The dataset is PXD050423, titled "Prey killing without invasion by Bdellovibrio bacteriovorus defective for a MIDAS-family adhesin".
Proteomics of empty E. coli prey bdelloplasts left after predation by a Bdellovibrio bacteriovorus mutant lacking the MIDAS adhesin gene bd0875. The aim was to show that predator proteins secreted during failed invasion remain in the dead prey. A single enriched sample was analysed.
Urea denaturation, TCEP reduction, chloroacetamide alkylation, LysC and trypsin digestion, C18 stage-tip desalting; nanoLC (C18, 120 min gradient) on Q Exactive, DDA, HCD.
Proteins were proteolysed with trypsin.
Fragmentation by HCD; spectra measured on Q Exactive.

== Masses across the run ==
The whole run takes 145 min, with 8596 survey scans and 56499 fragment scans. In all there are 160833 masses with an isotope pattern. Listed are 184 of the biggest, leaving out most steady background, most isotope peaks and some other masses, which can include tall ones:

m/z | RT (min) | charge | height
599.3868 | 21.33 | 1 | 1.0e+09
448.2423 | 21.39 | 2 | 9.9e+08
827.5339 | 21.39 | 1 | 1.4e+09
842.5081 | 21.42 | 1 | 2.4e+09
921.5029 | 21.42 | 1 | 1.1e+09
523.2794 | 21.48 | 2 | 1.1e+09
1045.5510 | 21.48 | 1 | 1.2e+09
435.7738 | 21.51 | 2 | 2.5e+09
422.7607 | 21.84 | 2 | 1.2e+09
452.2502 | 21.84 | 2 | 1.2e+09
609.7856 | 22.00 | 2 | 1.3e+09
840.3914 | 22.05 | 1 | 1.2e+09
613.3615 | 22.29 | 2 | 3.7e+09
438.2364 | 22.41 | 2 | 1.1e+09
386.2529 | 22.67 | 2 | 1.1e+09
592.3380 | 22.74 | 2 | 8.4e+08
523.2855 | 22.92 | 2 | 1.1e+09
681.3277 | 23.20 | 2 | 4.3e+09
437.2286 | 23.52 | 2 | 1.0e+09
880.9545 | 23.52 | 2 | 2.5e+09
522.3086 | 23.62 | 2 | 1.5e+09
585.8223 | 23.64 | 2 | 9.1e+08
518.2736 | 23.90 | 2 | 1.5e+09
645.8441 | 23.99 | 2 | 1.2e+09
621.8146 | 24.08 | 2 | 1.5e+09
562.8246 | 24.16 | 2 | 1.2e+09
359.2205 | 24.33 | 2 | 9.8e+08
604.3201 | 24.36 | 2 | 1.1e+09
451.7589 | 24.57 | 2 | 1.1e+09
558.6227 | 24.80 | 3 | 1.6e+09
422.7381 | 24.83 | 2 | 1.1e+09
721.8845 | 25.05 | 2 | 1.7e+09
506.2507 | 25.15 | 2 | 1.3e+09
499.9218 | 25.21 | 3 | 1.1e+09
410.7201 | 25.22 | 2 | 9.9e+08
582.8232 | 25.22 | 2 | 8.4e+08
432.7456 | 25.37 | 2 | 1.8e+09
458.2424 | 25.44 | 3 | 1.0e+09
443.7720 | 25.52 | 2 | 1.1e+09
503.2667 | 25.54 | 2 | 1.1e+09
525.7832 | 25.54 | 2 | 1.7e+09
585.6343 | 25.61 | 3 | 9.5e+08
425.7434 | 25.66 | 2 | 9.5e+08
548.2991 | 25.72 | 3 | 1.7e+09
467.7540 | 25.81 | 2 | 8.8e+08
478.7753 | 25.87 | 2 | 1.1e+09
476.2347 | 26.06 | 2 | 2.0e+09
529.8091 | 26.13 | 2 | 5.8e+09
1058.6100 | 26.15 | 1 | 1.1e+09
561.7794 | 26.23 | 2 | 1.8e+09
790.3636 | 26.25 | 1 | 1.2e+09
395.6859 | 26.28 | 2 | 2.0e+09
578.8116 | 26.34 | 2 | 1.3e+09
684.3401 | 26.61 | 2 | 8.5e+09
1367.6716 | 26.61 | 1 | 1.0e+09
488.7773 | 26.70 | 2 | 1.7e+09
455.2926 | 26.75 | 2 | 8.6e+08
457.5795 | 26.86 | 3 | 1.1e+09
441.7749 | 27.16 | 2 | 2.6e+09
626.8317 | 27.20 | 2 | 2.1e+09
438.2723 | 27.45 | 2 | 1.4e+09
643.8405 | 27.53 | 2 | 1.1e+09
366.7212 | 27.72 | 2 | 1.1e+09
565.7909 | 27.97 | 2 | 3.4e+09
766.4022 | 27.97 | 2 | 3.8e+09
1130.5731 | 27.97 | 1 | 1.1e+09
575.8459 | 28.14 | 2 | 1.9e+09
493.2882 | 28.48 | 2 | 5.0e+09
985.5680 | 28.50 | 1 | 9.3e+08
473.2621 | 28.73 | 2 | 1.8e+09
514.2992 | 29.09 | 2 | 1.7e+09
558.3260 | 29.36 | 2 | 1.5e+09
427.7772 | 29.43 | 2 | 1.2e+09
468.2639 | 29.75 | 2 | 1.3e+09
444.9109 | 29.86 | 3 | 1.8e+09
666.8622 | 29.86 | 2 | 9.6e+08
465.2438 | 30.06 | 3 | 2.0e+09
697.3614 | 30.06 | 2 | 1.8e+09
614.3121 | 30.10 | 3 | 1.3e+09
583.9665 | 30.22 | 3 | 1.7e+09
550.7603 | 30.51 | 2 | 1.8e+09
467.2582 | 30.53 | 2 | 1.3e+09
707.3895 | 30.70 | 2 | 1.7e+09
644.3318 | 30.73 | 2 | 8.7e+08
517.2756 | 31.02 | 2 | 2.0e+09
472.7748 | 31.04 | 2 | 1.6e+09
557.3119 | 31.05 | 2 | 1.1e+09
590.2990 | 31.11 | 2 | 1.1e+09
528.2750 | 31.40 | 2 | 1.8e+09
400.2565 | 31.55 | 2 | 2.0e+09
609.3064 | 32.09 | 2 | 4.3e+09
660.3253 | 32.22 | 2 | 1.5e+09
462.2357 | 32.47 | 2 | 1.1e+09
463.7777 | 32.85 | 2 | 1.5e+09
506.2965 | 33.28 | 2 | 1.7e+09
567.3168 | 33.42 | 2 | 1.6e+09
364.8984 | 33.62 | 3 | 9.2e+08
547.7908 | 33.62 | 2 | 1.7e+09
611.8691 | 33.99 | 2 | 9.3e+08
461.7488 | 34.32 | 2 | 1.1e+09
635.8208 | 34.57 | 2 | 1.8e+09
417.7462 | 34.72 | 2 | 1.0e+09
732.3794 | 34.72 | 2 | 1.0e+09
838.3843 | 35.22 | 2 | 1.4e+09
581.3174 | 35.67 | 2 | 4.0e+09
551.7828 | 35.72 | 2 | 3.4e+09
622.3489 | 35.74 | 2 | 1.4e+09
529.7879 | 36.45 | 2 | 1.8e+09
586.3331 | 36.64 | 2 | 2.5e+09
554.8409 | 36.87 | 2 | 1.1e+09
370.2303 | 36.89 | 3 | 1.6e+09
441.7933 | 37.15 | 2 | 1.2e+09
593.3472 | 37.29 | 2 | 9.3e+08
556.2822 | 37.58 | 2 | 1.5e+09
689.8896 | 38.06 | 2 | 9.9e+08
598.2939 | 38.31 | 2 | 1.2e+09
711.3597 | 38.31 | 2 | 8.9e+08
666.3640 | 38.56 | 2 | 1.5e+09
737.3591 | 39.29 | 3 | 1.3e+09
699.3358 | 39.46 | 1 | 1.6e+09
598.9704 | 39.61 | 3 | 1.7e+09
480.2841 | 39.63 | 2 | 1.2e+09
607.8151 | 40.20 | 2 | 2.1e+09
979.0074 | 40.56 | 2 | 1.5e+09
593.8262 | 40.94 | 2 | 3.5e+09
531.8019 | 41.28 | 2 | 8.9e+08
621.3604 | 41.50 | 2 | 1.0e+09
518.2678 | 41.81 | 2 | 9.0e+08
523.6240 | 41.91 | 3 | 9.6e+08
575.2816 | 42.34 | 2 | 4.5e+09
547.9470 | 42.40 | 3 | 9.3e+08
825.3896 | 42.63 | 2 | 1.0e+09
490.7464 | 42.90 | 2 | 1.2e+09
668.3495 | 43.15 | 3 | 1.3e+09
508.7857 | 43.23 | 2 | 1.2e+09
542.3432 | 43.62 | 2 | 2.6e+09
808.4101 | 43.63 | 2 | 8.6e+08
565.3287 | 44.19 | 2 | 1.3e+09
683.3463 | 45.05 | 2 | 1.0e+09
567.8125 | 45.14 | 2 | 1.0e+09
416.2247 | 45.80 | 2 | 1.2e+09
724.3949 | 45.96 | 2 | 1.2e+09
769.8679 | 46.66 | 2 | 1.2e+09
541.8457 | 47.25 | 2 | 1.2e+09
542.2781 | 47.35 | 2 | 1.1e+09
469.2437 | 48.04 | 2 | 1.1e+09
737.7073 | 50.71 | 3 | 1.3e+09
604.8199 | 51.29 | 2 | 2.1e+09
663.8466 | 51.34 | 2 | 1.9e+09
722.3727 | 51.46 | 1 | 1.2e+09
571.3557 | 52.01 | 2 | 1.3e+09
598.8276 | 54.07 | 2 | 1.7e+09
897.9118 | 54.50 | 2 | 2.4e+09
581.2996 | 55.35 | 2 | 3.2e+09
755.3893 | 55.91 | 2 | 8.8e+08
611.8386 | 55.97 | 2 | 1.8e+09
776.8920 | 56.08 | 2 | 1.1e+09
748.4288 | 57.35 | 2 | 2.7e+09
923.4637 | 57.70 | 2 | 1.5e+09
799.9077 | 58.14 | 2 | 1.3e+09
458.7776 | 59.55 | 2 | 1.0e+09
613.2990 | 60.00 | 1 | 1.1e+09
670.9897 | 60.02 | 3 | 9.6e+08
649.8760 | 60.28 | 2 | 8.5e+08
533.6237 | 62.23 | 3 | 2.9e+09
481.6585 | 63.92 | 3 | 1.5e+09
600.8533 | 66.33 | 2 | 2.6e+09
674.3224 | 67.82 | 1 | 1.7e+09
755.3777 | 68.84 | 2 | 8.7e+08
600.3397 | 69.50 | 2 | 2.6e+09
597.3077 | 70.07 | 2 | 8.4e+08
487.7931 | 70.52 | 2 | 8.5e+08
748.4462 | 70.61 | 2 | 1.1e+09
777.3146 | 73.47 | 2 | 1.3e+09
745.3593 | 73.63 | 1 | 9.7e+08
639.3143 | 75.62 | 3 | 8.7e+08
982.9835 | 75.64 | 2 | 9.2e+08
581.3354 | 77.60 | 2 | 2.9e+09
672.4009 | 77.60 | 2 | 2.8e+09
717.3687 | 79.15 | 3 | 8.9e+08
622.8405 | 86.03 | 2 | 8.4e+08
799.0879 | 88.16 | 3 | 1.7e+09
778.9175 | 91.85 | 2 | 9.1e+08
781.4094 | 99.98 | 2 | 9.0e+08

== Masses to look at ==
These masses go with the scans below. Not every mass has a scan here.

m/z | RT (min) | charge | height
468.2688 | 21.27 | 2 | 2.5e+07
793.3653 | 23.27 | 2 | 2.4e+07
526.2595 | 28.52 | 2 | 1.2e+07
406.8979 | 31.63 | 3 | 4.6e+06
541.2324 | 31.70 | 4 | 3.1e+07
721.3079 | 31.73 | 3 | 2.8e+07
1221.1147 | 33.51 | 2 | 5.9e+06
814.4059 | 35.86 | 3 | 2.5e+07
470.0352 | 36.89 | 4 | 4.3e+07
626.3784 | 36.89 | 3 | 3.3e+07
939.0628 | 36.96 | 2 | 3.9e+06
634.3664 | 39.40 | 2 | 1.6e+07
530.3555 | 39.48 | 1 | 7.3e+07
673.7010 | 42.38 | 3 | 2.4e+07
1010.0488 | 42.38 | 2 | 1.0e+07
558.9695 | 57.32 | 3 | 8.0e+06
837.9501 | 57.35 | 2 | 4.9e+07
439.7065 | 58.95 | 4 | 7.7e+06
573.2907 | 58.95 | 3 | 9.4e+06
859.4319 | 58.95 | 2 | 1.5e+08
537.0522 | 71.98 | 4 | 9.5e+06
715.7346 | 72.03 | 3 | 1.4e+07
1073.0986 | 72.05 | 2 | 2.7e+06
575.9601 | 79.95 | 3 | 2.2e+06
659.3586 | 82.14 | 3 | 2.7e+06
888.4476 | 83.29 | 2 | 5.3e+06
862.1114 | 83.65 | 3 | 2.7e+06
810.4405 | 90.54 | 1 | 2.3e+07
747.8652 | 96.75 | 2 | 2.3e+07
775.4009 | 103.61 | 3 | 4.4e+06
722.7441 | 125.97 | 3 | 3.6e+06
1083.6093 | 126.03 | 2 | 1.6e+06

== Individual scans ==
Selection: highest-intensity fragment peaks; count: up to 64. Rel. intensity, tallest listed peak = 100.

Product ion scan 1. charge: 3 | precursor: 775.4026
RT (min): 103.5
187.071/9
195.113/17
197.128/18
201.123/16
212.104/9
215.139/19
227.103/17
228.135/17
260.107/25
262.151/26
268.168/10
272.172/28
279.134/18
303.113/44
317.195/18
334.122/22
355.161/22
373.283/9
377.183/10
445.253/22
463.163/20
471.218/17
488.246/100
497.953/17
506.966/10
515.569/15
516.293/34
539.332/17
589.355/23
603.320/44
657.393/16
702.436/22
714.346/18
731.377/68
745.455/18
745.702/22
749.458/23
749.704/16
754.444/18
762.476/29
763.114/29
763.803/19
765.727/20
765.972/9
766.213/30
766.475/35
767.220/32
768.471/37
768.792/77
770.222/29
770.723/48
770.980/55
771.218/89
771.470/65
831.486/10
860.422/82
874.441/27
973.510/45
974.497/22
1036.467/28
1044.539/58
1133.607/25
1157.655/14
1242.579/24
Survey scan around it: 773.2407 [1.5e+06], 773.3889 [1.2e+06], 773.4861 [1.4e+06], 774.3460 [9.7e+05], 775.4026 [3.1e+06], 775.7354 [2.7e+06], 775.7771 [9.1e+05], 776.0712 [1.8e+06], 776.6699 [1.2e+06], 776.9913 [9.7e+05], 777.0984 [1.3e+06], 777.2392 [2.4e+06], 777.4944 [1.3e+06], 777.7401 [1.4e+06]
Peak annotations: {"317.195": "y3", "377.183": "b4", "445.253": "y4", "516.293": "y5", "603.320": "y6", "714.346": "y7-NH3", "731.377": "y7", "860.422": "y8", "973.510": "y9", "974.497": "y18(2+)", "1036.467": "b10-H2O", "1044.539": "y10"}
Sequences that fit:
* TGFAYADQISLLALEQSAQAAR (fairly high)

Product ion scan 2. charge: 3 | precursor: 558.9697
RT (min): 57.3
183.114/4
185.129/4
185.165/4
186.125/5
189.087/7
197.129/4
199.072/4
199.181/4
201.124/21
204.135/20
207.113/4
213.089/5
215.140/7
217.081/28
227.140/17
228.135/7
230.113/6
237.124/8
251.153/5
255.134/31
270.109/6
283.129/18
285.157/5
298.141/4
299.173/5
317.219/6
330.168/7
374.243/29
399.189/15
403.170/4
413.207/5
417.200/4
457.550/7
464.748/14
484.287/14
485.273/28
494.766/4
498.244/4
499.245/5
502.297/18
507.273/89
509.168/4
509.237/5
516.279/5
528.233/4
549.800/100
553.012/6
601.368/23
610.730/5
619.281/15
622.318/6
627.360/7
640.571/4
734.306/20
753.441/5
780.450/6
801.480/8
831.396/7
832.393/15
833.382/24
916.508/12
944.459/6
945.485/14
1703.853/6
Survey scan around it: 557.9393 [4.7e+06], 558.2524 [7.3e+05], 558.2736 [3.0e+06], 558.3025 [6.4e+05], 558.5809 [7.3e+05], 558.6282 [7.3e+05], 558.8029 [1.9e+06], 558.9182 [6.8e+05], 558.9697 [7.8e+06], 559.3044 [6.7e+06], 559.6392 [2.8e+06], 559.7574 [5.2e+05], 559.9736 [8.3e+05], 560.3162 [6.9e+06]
Peak annotations: {"183.114": "b2-H2O", "186.125": "y2-H2O", "201.124": "b2", "204.135": "y2", "228.135": "int(GLG)", "285.157": "int(VQG)", "299.173": "int(QGL)", "317.219": "y3", "330.168": "int(ISE)", "374.243": "y4", "399.189": "b4-H2O", "417.200": "b4", "485.273": "y5-NH3", "502.297": "y5", "601.368": "y6", "801.480": "y8", "916.508": "y9"}
Sequences that fit:
* SISEITQDSLVQGLGK (high)

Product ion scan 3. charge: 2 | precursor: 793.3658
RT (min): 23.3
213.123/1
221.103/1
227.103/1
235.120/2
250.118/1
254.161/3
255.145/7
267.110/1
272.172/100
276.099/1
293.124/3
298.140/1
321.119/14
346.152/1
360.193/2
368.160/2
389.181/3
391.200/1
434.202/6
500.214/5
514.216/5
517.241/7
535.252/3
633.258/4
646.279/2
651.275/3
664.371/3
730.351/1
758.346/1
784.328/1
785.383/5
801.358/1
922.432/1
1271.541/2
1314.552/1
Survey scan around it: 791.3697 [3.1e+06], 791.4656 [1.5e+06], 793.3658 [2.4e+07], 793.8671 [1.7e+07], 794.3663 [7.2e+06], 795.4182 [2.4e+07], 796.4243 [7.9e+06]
Peak annotations: {"227.103": "int(PE)", "235.120": "int(HP)", "254.161": "y2-H2O", "255.145": "y2-NH3", "267.110": "int(EH)", "272.172": "y2", "293.124": "a2", "298.140": "int(PEA)", "321.119": "b2", "368.160": "int(TEH)", "434.202": "b3", "514.216": "int(PEATD)", "517.241": "b4-H2O", "535.252": "b4", "646.279": "b5-H2O", "784.328": "b6-NH3", "785.383": "y7", "801.358": "b6", "922.432": "y8", "1314.552": "b11"}
Sequences that fit:
* [Carbamyl]-NYLTEHPEATDPR (fairly high)

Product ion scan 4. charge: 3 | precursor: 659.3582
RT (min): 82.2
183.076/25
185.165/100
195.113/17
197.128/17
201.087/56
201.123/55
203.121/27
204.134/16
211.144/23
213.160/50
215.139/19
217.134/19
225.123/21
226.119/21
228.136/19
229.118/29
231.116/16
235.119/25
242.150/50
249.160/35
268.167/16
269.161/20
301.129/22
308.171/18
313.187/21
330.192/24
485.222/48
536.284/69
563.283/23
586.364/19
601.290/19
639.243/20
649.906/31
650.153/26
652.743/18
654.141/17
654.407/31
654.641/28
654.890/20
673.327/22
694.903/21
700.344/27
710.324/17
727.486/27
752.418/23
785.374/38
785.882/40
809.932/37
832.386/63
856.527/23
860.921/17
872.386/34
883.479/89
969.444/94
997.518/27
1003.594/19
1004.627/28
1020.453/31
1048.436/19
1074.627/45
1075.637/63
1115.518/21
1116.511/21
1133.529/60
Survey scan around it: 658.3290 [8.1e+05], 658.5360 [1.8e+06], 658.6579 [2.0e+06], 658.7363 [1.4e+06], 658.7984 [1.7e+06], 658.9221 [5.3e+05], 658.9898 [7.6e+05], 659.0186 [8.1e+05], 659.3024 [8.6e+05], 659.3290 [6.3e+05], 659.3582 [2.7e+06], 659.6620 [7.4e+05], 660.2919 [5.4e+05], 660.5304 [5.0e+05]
Peak annotations: {"211.144": "b2", "694.903": "y13(2+)", "752.418": "y14(2+)", "809.932": "y15(2+)"}
Sequences that fit:
* IPFDDTLGSLTARPGFLR (low)

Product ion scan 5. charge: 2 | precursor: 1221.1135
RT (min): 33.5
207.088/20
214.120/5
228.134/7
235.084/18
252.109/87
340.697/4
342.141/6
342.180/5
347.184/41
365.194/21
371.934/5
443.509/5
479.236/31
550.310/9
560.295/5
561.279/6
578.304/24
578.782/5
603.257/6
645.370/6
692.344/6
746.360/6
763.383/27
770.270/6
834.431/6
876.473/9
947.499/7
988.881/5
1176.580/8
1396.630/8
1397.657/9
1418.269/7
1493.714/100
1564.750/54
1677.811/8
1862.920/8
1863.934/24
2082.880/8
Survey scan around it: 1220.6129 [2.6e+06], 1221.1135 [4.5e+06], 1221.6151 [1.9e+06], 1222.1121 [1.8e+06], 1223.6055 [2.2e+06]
Peak annotations: {"214.120": "int(NV)", "228.134": "int(NI)", "235.084": "b2-NH3", "252.109": "b2", "342.180": "int(NIN)", "347.184": "b3-H2O", "365.194": "b3", "479.236": "b4", "550.310": "a5", "560.295": "b5-H2O", "561.279": "b5-NH3", "578.304": "b5", "645.370": "y5", "692.344": "b6", "746.360": "b7-NH3", "763.383": "b7", "876.473": "b8", "947.499": "b9", "1176.580": "y10", "1493.714": "y13", "1564.750": "y14", "1862.920": "y17", "1863.934": "y17+i"}
Sequences that fit:
* HNINVNAIAPGYMATNNTQQLR picked at isotope +1 (fairly high)

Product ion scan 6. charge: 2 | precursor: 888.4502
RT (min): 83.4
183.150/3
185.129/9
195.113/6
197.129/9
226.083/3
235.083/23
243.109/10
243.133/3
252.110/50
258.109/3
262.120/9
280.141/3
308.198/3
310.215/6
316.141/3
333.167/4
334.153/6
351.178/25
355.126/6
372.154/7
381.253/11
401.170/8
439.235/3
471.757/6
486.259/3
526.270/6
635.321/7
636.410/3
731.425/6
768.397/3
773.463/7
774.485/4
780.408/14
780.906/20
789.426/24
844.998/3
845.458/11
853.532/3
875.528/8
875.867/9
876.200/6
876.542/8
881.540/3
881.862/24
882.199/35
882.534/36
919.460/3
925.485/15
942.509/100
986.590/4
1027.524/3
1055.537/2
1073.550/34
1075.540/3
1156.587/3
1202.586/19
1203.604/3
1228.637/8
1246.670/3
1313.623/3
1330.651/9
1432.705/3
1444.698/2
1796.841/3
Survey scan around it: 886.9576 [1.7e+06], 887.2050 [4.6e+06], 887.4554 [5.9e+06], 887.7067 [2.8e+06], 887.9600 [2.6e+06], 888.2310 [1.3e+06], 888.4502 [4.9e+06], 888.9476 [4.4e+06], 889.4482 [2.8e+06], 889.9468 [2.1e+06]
Peak annotations: {"185.129": "b2", "308.198": "int(PPL)", "372.154": "int(NQE)", "439.235": "int(MPPL)", "471.757": "y8(2+)", "526.270": "int(PPLMS)", "635.321": "y5", "845.458": "y7", "925.485": "y8-NH3", "942.509": "y8", "1055.537": "y9-H2O", "1073.550": "y9", "1202.586": "y10", "1313.623": "y11-NH3", "1330.651": "y11", "1444.698": "y12"}
Sequences that fit:
* LAFNQEMPPLMSIER (high)

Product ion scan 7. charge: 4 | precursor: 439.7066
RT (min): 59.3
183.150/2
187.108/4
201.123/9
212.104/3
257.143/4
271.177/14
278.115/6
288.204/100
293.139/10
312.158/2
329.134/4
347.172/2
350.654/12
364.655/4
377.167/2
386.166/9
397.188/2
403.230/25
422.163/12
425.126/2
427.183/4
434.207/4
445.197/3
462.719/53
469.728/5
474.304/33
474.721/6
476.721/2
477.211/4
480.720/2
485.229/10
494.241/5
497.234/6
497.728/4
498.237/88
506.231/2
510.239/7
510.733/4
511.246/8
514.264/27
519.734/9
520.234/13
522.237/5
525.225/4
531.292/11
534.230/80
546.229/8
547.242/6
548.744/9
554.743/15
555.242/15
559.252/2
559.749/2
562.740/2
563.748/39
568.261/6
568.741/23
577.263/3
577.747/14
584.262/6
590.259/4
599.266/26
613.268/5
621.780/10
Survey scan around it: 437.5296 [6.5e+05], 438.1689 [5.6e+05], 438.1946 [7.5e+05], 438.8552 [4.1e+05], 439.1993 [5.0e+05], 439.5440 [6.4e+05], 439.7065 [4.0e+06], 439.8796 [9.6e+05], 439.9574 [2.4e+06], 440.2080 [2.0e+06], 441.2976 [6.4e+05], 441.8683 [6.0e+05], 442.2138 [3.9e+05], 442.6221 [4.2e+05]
Peak annotations: {"257.143": "y4-H2O(2+)", "271.177": "y2-NH3", "278.115": "b3", "288.204": "y2", "403.230": "y3", "494.241": "a5", "510.733": "y9-H2O(2+)", "514.264": "y4-NH3", "519.734": "y9(2+)", "522.237": "b5", "531.292": "y4", "559.252": "y10-H2O(2+)", "559.749": "y10-NH3(2+)", "568.261": "y10(2+)"}
Sequences that fit:
* GGYFPVPPVDSAQDIR + a calcium ion in place of two protons (+37.947 Da) (site open) (low)

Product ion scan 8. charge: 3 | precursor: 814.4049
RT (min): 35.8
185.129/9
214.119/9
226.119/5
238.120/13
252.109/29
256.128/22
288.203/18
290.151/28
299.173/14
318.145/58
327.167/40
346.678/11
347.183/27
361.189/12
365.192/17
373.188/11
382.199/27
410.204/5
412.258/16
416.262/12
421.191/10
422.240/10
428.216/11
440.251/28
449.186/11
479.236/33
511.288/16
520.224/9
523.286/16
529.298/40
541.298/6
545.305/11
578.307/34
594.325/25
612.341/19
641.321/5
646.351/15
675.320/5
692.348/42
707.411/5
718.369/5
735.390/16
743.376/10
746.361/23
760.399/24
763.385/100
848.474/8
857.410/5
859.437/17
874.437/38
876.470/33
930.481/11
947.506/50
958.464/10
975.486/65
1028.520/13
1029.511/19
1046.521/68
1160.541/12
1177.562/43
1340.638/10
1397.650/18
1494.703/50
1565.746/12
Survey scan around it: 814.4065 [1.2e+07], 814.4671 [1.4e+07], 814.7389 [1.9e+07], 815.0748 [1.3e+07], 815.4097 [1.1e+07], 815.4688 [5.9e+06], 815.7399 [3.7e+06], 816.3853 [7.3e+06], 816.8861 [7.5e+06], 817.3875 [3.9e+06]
Peak annotations: {"185.129": "int(AI)", "214.119": "int(NV)", "226.119": "int(APG)", "252.109": "b2", "288.203": "y2", "299.173": "int(NAI)", "318.145": "int(PGY)", "346.678": "b6(2+)", "347.183": "b3-H2O", "365.192": "b3", "373.188": "b7-H2O(2+)", "382.199": "b7(2+)", "416.262": "y3", "449.186": "int(PGYM)", "479.236": "b4", "520.224": "int(PGYMA)", "545.305": "y4", "578.307": "b5", "646.351": "y5", "675.320": "b6-NH3", "692.348": "b6", "735.390": "a7", "743.376": "y6-NH3", "746.361": "b7-NH3", "760.399": "y6", "763.385": "b7", "848.474": "a8", "857.410": "y7-NH3", "859.437": "b8-NH3", "874.437": "y7", "876.470": "b8", "930.481": "b9-NH3", "947.506": "b9", "958.464": "y8-NH3", "975.486": "y8", "1028.520": "y9-H2O", "1046.521": "y9", "1160.541": "y10-NH3", "1177.562": "y10", "1340.638": "y11", "1397.650": "y12", "1494.703": "y13", "1565.746": "y14"}
Sequences that fit:
* HNINVNAIAPGYMATNNTQ[Deamidated]QLR (fairly high)
* HNINVNAIAPGYMATNNTQQ[Deamidated]LR (very low)
Localization is not certain.

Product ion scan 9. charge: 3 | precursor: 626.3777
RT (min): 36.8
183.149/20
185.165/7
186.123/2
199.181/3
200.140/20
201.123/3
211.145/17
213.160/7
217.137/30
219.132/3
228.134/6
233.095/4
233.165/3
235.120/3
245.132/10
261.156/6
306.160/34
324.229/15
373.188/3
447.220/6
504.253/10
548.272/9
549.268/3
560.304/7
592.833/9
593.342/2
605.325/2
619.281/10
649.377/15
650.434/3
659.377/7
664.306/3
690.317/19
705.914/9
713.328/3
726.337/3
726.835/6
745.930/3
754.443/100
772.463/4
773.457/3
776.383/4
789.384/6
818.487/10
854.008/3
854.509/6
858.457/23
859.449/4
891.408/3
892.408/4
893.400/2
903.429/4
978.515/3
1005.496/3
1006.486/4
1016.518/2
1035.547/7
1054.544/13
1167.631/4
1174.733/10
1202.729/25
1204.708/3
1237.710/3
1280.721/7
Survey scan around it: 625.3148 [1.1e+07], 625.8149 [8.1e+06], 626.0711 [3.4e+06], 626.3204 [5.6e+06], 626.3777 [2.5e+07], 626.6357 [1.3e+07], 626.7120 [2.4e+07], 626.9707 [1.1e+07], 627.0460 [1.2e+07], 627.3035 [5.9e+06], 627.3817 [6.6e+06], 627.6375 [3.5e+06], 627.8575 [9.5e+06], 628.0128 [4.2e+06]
Peak annotations: {"306.160": "y2", "324.229": "int(PIL)", "592.833": "y10(2+)", "649.377": "y11(2+)", "650.434": "int(PILIGR)", "705.914": "y12(2+)", "745.930": "y13-NH3(2+)", "754.443": "y13(2+)", "818.487": "y14(2+)", "854.008": "y15(2+)", "858.457": "y7", "1054.544": "y9-NH3", "1167.631": "y10-NH3", "1280.721": "y11-NH3"}
Sequences that fit:
* GLAKPILIGRPNVIEMR (high)

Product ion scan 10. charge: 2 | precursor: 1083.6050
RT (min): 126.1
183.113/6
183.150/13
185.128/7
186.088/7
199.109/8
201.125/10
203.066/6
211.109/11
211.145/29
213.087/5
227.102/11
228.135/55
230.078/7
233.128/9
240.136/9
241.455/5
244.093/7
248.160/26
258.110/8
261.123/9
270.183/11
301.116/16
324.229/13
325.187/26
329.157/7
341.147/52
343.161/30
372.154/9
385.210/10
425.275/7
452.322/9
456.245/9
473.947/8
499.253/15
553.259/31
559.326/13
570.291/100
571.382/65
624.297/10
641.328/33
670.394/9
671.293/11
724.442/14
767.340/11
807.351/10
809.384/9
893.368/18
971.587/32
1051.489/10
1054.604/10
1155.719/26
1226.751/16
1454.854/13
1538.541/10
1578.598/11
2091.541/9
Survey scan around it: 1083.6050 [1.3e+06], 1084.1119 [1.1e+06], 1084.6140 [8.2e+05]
Peak annotations: {"183.113": "int(IS-H2O)", "183.150": "int(PL-CO)", "185.128": "int(LA)", "186.088": "int(NA)", "201.125": "int(IS)", "211.145": "int(PL)", "230.078": "int(DN)", "248.160": "y2", "258.110": "int(AAD)", "270.183": "b2", "301.116": "int(DNA)", "324.229": "int(PLI)", "343.161": "int(LDN)", "372.154": "int(DNAA)", "385.210": "b3", "425.275": "int(PLIT)", "452.322": "int(KPLI)", "499.253": "b4", "553.259": "b5-NH3", "570.291": "b5", "571.382": "y5", "624.297": "b6-NH3", "641.328": "b6", "809.384": "b8-H2O", "971.587": "y9", "1155.719": "y11", "1226.751": "y12", "1454.854": "y14"}
Sequences that fit:
* [Carbamyl]-LLDNAAADLAAISGQKPLITK (fairly high)

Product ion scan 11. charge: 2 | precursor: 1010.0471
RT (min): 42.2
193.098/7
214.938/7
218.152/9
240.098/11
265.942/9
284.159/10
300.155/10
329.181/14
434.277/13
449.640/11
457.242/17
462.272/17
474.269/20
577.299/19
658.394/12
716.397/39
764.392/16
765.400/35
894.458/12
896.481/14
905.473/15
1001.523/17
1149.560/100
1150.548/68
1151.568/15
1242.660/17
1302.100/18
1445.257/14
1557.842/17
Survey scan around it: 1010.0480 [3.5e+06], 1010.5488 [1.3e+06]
Peak annotations: {"218.152": "y2", "329.181": "y3-NH3", "434.277": "a4", "457.242": "y4-NH3", "462.272": "b4", "474.269": "y4", "577.299": "b5", "658.394": "y6", "905.473": "b9", "1001.523": "y10", "1242.660": "y13", "1557.842": "y16"}
Sequences that fit:
* KGYIN[Deamidated]SLGALTGGQALQQAK (fairly high)

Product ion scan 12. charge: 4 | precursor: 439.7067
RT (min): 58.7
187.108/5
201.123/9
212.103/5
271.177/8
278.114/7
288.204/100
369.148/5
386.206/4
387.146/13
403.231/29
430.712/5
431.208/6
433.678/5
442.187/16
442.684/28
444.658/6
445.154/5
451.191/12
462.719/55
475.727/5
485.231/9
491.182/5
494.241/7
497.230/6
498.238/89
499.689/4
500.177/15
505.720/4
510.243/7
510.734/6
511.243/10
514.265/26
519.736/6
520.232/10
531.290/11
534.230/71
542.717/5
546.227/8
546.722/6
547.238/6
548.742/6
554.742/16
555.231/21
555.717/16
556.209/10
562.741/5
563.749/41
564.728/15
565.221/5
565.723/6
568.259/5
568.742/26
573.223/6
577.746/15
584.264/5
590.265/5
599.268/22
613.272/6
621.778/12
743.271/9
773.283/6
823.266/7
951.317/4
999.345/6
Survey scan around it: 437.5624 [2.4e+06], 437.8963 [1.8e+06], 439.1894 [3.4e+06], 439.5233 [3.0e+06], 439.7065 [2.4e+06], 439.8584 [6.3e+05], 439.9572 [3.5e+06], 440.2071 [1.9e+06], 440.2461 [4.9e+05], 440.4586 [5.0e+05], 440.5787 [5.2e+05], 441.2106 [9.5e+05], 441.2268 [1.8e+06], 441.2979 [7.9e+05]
Peak annotations: {"271.177": "y2-NH3", "278.114": "b3", "288.204": "y2", "386.206": "y3-NH3", "403.231": "y3", "514.265": "y4-NH3", "519.736": "y9(2+)", "531.290": "y4", "568.259": "y10(2+)"}
Sequences that fit:
* GGYFPVPPVDSAQDIR plus a calcium ion in place of two protons (+37.947 Da), site not determined (low)

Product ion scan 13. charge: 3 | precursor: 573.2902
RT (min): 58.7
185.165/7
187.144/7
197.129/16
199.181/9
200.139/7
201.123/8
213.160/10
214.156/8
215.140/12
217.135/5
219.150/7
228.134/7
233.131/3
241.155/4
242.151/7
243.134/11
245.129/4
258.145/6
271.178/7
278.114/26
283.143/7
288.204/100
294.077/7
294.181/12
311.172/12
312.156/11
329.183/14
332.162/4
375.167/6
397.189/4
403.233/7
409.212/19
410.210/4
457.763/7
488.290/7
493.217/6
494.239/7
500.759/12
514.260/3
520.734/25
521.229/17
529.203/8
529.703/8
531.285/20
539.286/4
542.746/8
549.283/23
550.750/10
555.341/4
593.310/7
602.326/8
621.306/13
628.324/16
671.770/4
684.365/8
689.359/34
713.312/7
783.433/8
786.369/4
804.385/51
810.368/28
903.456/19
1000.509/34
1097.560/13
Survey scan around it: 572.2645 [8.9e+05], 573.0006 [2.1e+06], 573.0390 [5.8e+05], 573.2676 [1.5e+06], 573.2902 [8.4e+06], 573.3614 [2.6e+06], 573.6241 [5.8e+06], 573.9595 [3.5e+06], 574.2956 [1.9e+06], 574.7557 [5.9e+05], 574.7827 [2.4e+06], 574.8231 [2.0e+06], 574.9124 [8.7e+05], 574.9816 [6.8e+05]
Peak annotations: {"197.129": "int(PV)", "217.135": "int(FP-CO)", "245.129": "int(FP)", "271.178": "y2-NH3", "278.114": "b3", "288.204": "y2", "294.181": "int(PVP)", "312.156": "int(PVD)", "403.233": "y3", "409.212": "int(PPVD)", "500.759": "y9(2+)", "514.260": "y4-NH3", "531.285": "y4", "549.283": "y10(2+)", "593.310": "a6", "602.326": "y5", "621.306": "b6", "689.359": "y6", "786.369": "y7-H2O", "804.385": "y7", "903.456": "y8", "1000.509": "y9", "1097.560": "y10"}
Sequences that fit:
* GGYFPVPPVDSAQDIR (high)

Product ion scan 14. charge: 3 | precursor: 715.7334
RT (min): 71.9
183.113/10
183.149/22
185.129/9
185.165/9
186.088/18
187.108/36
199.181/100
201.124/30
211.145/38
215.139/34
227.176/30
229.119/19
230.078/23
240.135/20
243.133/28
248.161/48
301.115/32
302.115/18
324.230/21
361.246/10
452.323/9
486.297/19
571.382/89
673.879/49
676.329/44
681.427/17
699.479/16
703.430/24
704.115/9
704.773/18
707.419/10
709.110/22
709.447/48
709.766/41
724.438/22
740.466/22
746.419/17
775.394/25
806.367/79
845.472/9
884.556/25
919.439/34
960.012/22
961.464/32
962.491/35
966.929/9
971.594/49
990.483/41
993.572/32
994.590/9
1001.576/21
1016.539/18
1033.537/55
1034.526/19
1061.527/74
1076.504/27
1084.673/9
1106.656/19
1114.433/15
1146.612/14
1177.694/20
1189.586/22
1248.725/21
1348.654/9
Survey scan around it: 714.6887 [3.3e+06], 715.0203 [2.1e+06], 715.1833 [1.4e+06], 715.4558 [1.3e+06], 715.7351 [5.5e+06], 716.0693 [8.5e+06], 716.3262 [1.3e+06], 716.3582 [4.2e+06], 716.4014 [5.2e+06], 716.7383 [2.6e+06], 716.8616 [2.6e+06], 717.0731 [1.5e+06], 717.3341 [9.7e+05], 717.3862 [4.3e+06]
Compared with scan 10, this peptide measures about 21.02 Da lighter. The peaks in common include that scan's y2, y5 and y9.
Peak annotations: {"199.181": "a2", "227.176": "b2", "248.161": "y2", "301.115": "int(DNA)", "324.230": "int(PLI)", "361.246": "y3", "452.323": "int(KPLI)", "486.297": "y9(2+)", "571.382": "y5", "699.479": "y6", "806.367": "b8", "845.472": "y17(2+)", "884.556": "y8", "919.439": "b9", "960.012": "y19(2+)", "962.491": "a10", "971.594": "y9", "990.483": "b10", "1016.539": "y20(2+)", "1061.527": "b11", "1084.673": "y10"}
Sequences that fit:
* LLDNAAADLAAISGQKPLITK, carrying a sodium ion in place of a proton (+21.982 Da) at an undetermined site (fairly high)

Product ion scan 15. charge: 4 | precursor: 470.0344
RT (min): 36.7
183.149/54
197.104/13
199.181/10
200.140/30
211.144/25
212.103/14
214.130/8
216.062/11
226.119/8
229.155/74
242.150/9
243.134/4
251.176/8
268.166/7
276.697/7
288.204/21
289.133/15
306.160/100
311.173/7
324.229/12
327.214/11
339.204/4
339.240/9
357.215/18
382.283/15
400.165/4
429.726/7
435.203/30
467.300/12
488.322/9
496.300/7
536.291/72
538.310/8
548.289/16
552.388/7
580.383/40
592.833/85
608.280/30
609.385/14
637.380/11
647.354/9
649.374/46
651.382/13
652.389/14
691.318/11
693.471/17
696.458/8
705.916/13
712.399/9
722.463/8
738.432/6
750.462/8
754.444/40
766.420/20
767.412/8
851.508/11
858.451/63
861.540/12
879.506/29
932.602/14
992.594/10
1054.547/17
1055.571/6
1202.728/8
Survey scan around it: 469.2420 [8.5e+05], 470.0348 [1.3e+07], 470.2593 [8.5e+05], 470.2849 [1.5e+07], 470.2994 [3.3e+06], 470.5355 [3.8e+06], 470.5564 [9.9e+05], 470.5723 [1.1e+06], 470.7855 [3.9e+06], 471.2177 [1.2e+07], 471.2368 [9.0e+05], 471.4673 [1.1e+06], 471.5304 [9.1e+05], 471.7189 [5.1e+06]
Same neutral mass as scan 9, in a different charge state and at about the same time. Recurring here: that scan's y2, y7, y10(2+), y11(2+), y12(2+) and y13(2+).
Peak annotations: {"183.149": "int(PI-CO)", "200.140": "int(AK)", "211.144": "int(PI)", "212.103": "int(PN)", "214.130": "int(GR)", "242.150": "b3", "243.134": "int(IE)", "289.133": "y2-NH3", "306.160": "y2", "311.173": "int(PNV)", "324.229": "int(PIL)", "327.214": "int(IGR)", "339.240": "int(KPI)", "429.726": "y7(2+)", "435.203": "y3", "467.300": "b5", "536.291": "y9(2+)", "548.289": "y4", "552.388": "a6", "580.383": "b6", "592.833": "y10(2+)", "647.354": "y5", "649.374": "y11(2+)", "693.471": "b7", "705.916": "y12(2+)", "754.444": "y13(2+)", "858.451": "y7", "1054.547": "y9-NH3"}
Sequences that fit:
* GLAKPILIGRPNVIEMR (high)

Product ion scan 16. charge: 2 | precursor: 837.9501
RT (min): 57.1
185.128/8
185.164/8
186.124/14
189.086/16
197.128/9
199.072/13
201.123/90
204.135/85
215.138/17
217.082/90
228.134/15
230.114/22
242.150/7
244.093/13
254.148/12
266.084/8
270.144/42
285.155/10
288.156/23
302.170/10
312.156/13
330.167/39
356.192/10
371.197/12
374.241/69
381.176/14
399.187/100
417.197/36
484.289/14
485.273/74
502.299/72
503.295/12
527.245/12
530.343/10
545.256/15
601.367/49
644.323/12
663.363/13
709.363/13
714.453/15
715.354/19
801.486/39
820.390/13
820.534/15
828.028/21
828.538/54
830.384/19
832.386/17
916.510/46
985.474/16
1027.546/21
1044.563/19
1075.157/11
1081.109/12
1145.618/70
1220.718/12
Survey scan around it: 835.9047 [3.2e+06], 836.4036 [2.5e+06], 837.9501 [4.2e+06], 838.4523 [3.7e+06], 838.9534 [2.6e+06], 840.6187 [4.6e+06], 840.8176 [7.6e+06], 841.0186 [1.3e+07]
The same neutral mass as scan 2, in a different charge state and at about the same time. Shared peaks include scan 2's b2, b4, y2, y4, y5, y6, y8 and y9.
Peak annotations: {"186.124": "y2-H2O", "189.086": "int(SE-CO)", "197.128": "int(IT-H2O)", "199.072": "int(SE-H2O)", "201.123": "b2", "204.135": "y2", "215.138": "int(IT)", "217.082": "int(SE)", "228.134": "int(VQ)", "230.114": "int(TQ)", "244.093": "int(QD)", "270.144": "b3-H2O", "285.155": "int(VQG)", "288.156": "b3", "312.156": "int(ISE-H2O)", "330.167": "int(ISE)", "356.192": "int(QGLG)", "374.241": "y4", "399.187": "b4-H2O", "417.197": "b4", "485.273": "y5-NH3", "502.299": "y5", "601.367": "y6", "714.453": "y7", "801.486": "y8", "916.510": "y9", "1027.546": "y10-NH3", "1044.563": "y10", "1145.618": "y11"}
Sequences that fit:
* SISEITQDSLVQGLGK (high)

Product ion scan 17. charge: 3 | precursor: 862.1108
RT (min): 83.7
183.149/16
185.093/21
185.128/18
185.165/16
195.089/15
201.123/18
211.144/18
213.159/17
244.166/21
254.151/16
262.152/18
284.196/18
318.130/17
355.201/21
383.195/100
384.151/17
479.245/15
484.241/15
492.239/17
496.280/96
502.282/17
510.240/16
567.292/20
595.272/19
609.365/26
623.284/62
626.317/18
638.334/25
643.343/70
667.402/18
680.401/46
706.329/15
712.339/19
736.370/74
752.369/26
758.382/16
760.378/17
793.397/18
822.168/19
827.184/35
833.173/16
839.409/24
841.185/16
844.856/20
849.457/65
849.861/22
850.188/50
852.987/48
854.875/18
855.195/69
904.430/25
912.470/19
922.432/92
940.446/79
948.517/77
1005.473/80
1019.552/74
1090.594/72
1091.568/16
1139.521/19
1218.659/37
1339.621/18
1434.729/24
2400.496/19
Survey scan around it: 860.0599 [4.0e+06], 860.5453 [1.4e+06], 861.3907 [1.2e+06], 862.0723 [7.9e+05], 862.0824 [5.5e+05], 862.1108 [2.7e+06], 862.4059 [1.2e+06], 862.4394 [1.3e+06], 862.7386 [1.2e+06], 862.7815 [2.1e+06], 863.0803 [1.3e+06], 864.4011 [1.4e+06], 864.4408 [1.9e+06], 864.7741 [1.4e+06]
Peak annotations: {"183.149": "int(PL-CO)", "185.165": "int(VI-CO)", "195.089": "b2", "201.123": "int(TV)", "211.144": "int(PL)", "213.159": "int(VI)", "262.152": "y2", "284.196": "int(AVI)", "318.130": "int(TES)", "484.241": "int(PLTDG)", "492.239": "y4", "510.240": "b11-H2O(2+)", "567.292": "b6", "623.284": "y5", "626.317": "b13(2+)", "638.334": "b7", "712.339": "b15(2+)", "736.370": "y6", "752.369": "b8", "839.409": "b9", "849.457": "y7", "922.432": "b10-H2O", "940.446": "b10", "948.517": "y8", "1019.552": "y9", "1090.594": "y10", "1218.659": "y12", "1434.729": "y14"}
Sequences that fit:
* HGTVTAANSTPLTDGAAAVILMTESR (high)

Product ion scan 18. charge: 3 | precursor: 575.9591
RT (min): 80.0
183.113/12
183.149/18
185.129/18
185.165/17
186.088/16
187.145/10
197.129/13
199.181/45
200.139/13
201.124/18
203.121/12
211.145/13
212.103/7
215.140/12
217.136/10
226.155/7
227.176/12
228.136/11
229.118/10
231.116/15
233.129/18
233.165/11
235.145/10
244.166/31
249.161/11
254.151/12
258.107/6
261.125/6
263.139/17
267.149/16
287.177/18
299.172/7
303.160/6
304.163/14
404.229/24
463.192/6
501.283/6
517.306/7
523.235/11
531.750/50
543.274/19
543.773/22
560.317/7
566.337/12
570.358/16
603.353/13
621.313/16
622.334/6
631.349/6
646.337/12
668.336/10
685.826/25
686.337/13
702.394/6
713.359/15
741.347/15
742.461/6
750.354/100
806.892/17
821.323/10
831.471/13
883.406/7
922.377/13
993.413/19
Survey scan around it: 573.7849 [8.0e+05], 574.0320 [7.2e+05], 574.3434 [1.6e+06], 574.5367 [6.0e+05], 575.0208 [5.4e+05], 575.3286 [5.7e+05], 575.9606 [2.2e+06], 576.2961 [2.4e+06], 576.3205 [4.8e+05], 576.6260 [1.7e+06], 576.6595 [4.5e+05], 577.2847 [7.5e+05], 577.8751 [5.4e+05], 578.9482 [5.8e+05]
Peak annotations: {"199.181": "a2", "227.176": "b2", "299.172": "int(LAN)", "404.229": "y4", "517.306": "y5", "631.349": "y6", "685.826": "y12(2+)", "702.394": "y7", "741.347": "y13-H2O(2+)", "750.354": "y13(2+)", "806.892": "y14(2+)"}
Sequences that fit:
* LIEEC[Carbamidomethyl]MILANISAAR + a sodium ion in place of a proton (+21.982 Da) (site open) (fairly high)

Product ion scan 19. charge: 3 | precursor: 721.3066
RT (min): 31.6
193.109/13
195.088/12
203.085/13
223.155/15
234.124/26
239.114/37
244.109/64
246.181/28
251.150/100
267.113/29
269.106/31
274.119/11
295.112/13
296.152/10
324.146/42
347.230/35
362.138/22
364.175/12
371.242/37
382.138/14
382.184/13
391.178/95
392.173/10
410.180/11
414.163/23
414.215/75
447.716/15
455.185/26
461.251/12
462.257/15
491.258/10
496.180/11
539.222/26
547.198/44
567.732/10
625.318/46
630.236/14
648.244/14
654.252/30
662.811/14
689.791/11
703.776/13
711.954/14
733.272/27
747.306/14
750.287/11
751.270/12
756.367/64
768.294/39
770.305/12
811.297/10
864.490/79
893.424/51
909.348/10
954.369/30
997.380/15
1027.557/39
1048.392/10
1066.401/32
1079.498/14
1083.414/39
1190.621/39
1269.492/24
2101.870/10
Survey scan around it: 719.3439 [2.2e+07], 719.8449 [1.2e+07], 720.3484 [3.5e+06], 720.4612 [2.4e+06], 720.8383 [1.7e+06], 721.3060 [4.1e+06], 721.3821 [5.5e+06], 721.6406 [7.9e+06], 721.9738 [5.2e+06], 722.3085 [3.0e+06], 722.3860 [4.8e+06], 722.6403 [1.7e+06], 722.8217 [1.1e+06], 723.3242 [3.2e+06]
Peak annotations: {"246.181": "y2", "347.230": "y3", "382.138": "int(HED)", "382.184": "a4", "392.173": "b4-H2O", "410.180": "b4", "455.185": "int(WHM)", "462.257": "y4", "496.180": "int(HEDN)", "539.222": "b5", "547.198": "int(HMYD)", "625.318": "y5", "654.252": "b6", "703.776": "b11(2+)", "750.287": "b7-H2O", "751.270": "b7-NH3", "756.367": "y6", "768.294": "b7", "893.424": "y7", "954.369": "b8", "1066.401": "b9-NH3", "1079.498": "y8", "1083.414": "b9", "1269.492": "b10"}
Sequences that fit:
* GNTHEDNWEWHMYDTVK (high)

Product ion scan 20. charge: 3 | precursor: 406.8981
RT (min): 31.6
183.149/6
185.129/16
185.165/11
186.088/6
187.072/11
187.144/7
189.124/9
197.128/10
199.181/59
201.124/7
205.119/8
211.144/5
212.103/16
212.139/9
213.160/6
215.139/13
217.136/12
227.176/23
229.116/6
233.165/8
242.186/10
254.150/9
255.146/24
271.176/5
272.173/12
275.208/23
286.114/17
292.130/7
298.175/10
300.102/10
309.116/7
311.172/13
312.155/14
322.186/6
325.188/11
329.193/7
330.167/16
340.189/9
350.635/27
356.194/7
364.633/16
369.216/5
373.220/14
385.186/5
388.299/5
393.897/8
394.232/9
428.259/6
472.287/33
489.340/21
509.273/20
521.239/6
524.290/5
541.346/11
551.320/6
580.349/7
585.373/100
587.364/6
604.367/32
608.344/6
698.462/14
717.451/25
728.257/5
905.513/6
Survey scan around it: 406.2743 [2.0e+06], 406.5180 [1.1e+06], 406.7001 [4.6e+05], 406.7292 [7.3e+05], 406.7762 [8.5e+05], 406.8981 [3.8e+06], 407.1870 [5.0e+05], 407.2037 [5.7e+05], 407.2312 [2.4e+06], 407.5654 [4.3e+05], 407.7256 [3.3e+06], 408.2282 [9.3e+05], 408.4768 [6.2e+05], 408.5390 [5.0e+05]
Peak annotations: {"185.129": "b2", "275.208": "y2", "489.340": "y4", "509.273": "y9-NH3(2+)", "604.367": "y5", "717.451": "y6", "905.513": "y8"}
Sequences that fit:
* ALEGMLDTLKK (high)

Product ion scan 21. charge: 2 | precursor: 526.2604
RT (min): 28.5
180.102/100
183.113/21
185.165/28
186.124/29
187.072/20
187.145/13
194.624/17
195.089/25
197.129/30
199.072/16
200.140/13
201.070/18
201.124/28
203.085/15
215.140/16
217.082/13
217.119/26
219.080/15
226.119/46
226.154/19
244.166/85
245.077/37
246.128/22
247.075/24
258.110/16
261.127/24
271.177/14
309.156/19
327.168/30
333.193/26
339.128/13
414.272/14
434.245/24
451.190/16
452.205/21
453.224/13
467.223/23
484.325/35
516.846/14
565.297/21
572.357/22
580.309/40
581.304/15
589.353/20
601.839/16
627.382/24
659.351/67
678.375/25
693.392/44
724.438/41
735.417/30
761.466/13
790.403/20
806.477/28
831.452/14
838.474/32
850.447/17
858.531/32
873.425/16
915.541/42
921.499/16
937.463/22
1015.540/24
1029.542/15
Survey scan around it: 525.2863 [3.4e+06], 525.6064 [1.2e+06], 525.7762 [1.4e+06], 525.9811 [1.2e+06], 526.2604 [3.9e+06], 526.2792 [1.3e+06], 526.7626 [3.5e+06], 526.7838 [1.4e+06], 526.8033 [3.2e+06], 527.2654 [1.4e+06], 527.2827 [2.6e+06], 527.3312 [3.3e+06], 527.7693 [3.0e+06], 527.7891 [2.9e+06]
Peak annotations: {"219.080": "a2", "226.154": "y2-H2O", "244.166": "y2", "247.075": "b2", "414.272": "y4"}
Sequences that fit:
* MDEYVGLPK (low)
* IM[Oxidation]MPQTWK picked at isotope +1 (very low)
Different peptides fit this precursor.

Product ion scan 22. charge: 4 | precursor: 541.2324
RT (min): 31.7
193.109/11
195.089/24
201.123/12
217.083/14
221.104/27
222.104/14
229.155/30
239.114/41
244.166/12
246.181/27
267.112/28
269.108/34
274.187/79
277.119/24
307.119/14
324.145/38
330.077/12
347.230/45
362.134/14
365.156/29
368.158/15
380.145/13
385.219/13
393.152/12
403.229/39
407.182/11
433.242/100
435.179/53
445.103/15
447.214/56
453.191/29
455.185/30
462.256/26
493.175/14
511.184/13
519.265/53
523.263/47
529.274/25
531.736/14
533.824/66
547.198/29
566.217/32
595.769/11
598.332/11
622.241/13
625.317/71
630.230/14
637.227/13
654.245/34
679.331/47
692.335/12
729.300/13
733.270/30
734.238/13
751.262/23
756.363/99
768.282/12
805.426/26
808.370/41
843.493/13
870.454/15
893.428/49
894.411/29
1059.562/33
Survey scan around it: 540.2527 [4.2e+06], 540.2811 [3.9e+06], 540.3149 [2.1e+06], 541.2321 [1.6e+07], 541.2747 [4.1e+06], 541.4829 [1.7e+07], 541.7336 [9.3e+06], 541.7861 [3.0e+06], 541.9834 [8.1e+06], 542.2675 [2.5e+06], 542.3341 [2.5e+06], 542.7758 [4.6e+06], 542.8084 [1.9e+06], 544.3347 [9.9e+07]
Same neutral mass as scan 19, at another charge and at about the same time. Shared peaks include scan 19's b6, b7, y2, y3, y4, y5, y6 and y7.
Peak annotations: {"229.155": "y2-NH3", "246.181": "y2", "347.230": "y3", "362.134": "int(YDT-H2O)", "368.158": "int(THE)", "380.145": "int(YDT)", "393.152": "b4-NH3", "435.179": "int(EWH-H2O)", "447.214": "y7(2+)", "453.191": "int(EWH)", "455.185": "int(WHM)", "462.256": "y4", "511.184": "int(MYDT)", "531.736": "y8-NH3(2+)", "547.198": "int(HMYD)", "595.769": "y9-H2O(2+)", "625.317": "y5", "637.227": "b6-NH3", "654.245": "b6", "751.262": "b7-NH3", "756.363": "y6", "768.282": "b7", "893.428": "y7"}
Sequences that fit:
* GNTHEDNWEWHMYDTVK (high)

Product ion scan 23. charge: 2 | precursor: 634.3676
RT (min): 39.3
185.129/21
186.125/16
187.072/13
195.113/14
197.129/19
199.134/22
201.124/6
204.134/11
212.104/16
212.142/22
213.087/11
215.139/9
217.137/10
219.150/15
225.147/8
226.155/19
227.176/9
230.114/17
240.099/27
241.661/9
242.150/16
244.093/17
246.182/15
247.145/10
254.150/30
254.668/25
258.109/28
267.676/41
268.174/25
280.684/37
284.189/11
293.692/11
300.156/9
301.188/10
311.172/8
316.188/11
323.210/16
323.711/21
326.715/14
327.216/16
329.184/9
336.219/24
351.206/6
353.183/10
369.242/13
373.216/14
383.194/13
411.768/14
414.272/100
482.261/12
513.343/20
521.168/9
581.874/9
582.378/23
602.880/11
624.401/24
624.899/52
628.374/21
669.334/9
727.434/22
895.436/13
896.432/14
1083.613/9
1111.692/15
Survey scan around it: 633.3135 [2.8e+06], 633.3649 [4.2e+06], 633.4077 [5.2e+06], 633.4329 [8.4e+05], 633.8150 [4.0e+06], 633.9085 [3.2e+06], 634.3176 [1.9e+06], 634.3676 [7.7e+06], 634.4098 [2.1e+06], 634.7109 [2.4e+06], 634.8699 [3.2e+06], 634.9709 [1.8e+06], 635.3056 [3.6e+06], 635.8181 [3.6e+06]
Peak annotations: {"185.129": "b2", "240.099": "int(AGE-H2O)", "242.150": "b3", "244.093": "int(GEG)", "246.182": "y2", "258.109": "int(AGE)", "300.156": "int(EGL)", "353.183": "b4-H2O", "383.194": "int(DVPA)", "414.272": "y4", "513.343": "y5", "628.374": "y6", "727.434": "y7", "1083.613": "y11"}
Sequences that fit:
* IAGEGLVDVPAVK (high)

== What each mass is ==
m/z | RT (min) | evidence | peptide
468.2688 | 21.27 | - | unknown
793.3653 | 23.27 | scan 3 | [Carbamyl]-NYLTEHPEATDPR
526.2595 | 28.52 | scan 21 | MDEYVGLPK (only a guess)
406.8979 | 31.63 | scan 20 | ALEGMLDTLKK
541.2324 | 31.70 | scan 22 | GNTHEDNWEWHMYDTVK
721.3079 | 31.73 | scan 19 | GNTHEDNWEWHMYDTVK
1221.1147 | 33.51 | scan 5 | HNINVNAIAPGYMATNNTQQLR picked at isotope +1
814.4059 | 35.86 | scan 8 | HNINVNAIAPGYMATNNTQ[Deamidated]QLR (site uncertain)
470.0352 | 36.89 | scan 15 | GLAKPILIGRPNVIEMR
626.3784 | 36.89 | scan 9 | GLAKPILIGRPNVIEMR
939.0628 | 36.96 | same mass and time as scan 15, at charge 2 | GLAKPILIGRPNVIEMR
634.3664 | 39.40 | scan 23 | IAGEGLVDVPAVK
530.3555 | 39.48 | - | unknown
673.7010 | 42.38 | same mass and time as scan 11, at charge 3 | KGYIN[Deamidated]SLGALTGGQALQQAK
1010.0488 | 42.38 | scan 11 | KGYIN[Deamidated]SLGALTGGQALQQAK
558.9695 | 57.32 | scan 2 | SISEITQDSLVQGLGK
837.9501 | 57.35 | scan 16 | SISEITQDSLVQGLGK
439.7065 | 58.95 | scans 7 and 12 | GGYFPVPPVDSAQDIR with a calcium ion in place of two protons (+37.947 Da) (unlocalised) (only a guess)
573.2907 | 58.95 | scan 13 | GGYFPVPPVDSAQDIR
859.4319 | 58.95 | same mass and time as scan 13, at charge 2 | GGYFPVPPVDSAQDIR
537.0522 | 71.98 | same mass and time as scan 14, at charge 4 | LLDNAAADLAAISGQKPLITK with a sodium ion in place of a proton (+21.982 Da); the site is not settled
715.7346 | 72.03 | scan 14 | LLDNAAADLAAISGQKPLITK plus a sodium ion in place of a proton (+21.982 Da), site not determined
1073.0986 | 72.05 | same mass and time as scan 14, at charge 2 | LLDNAAADLAAISGQKPLITK plus a sodium ion in place of a proton (+21.982 Da), site not determined
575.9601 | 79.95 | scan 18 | LIEEC[Carbamidomethyl]MILANISAAR + a sodium ion in place of a proton (+21.982 Da) (site open)
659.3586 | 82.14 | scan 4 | IPFDDTLGSLTARPGFLR (uncertain)
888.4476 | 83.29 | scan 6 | LAFNQEMPPLMSIER
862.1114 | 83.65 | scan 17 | HGTVTAANSTPLTDGAAAVILMTESR
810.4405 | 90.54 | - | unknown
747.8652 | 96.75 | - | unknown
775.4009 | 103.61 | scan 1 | TGFAYADQISLLALEQSAQAAR
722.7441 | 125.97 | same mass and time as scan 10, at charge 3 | [Carbamyl]-LLDNAAADLAAISGQKPLITK
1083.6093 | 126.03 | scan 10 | [Carbamyl]-LLDNAAADLAAISGQKPLITK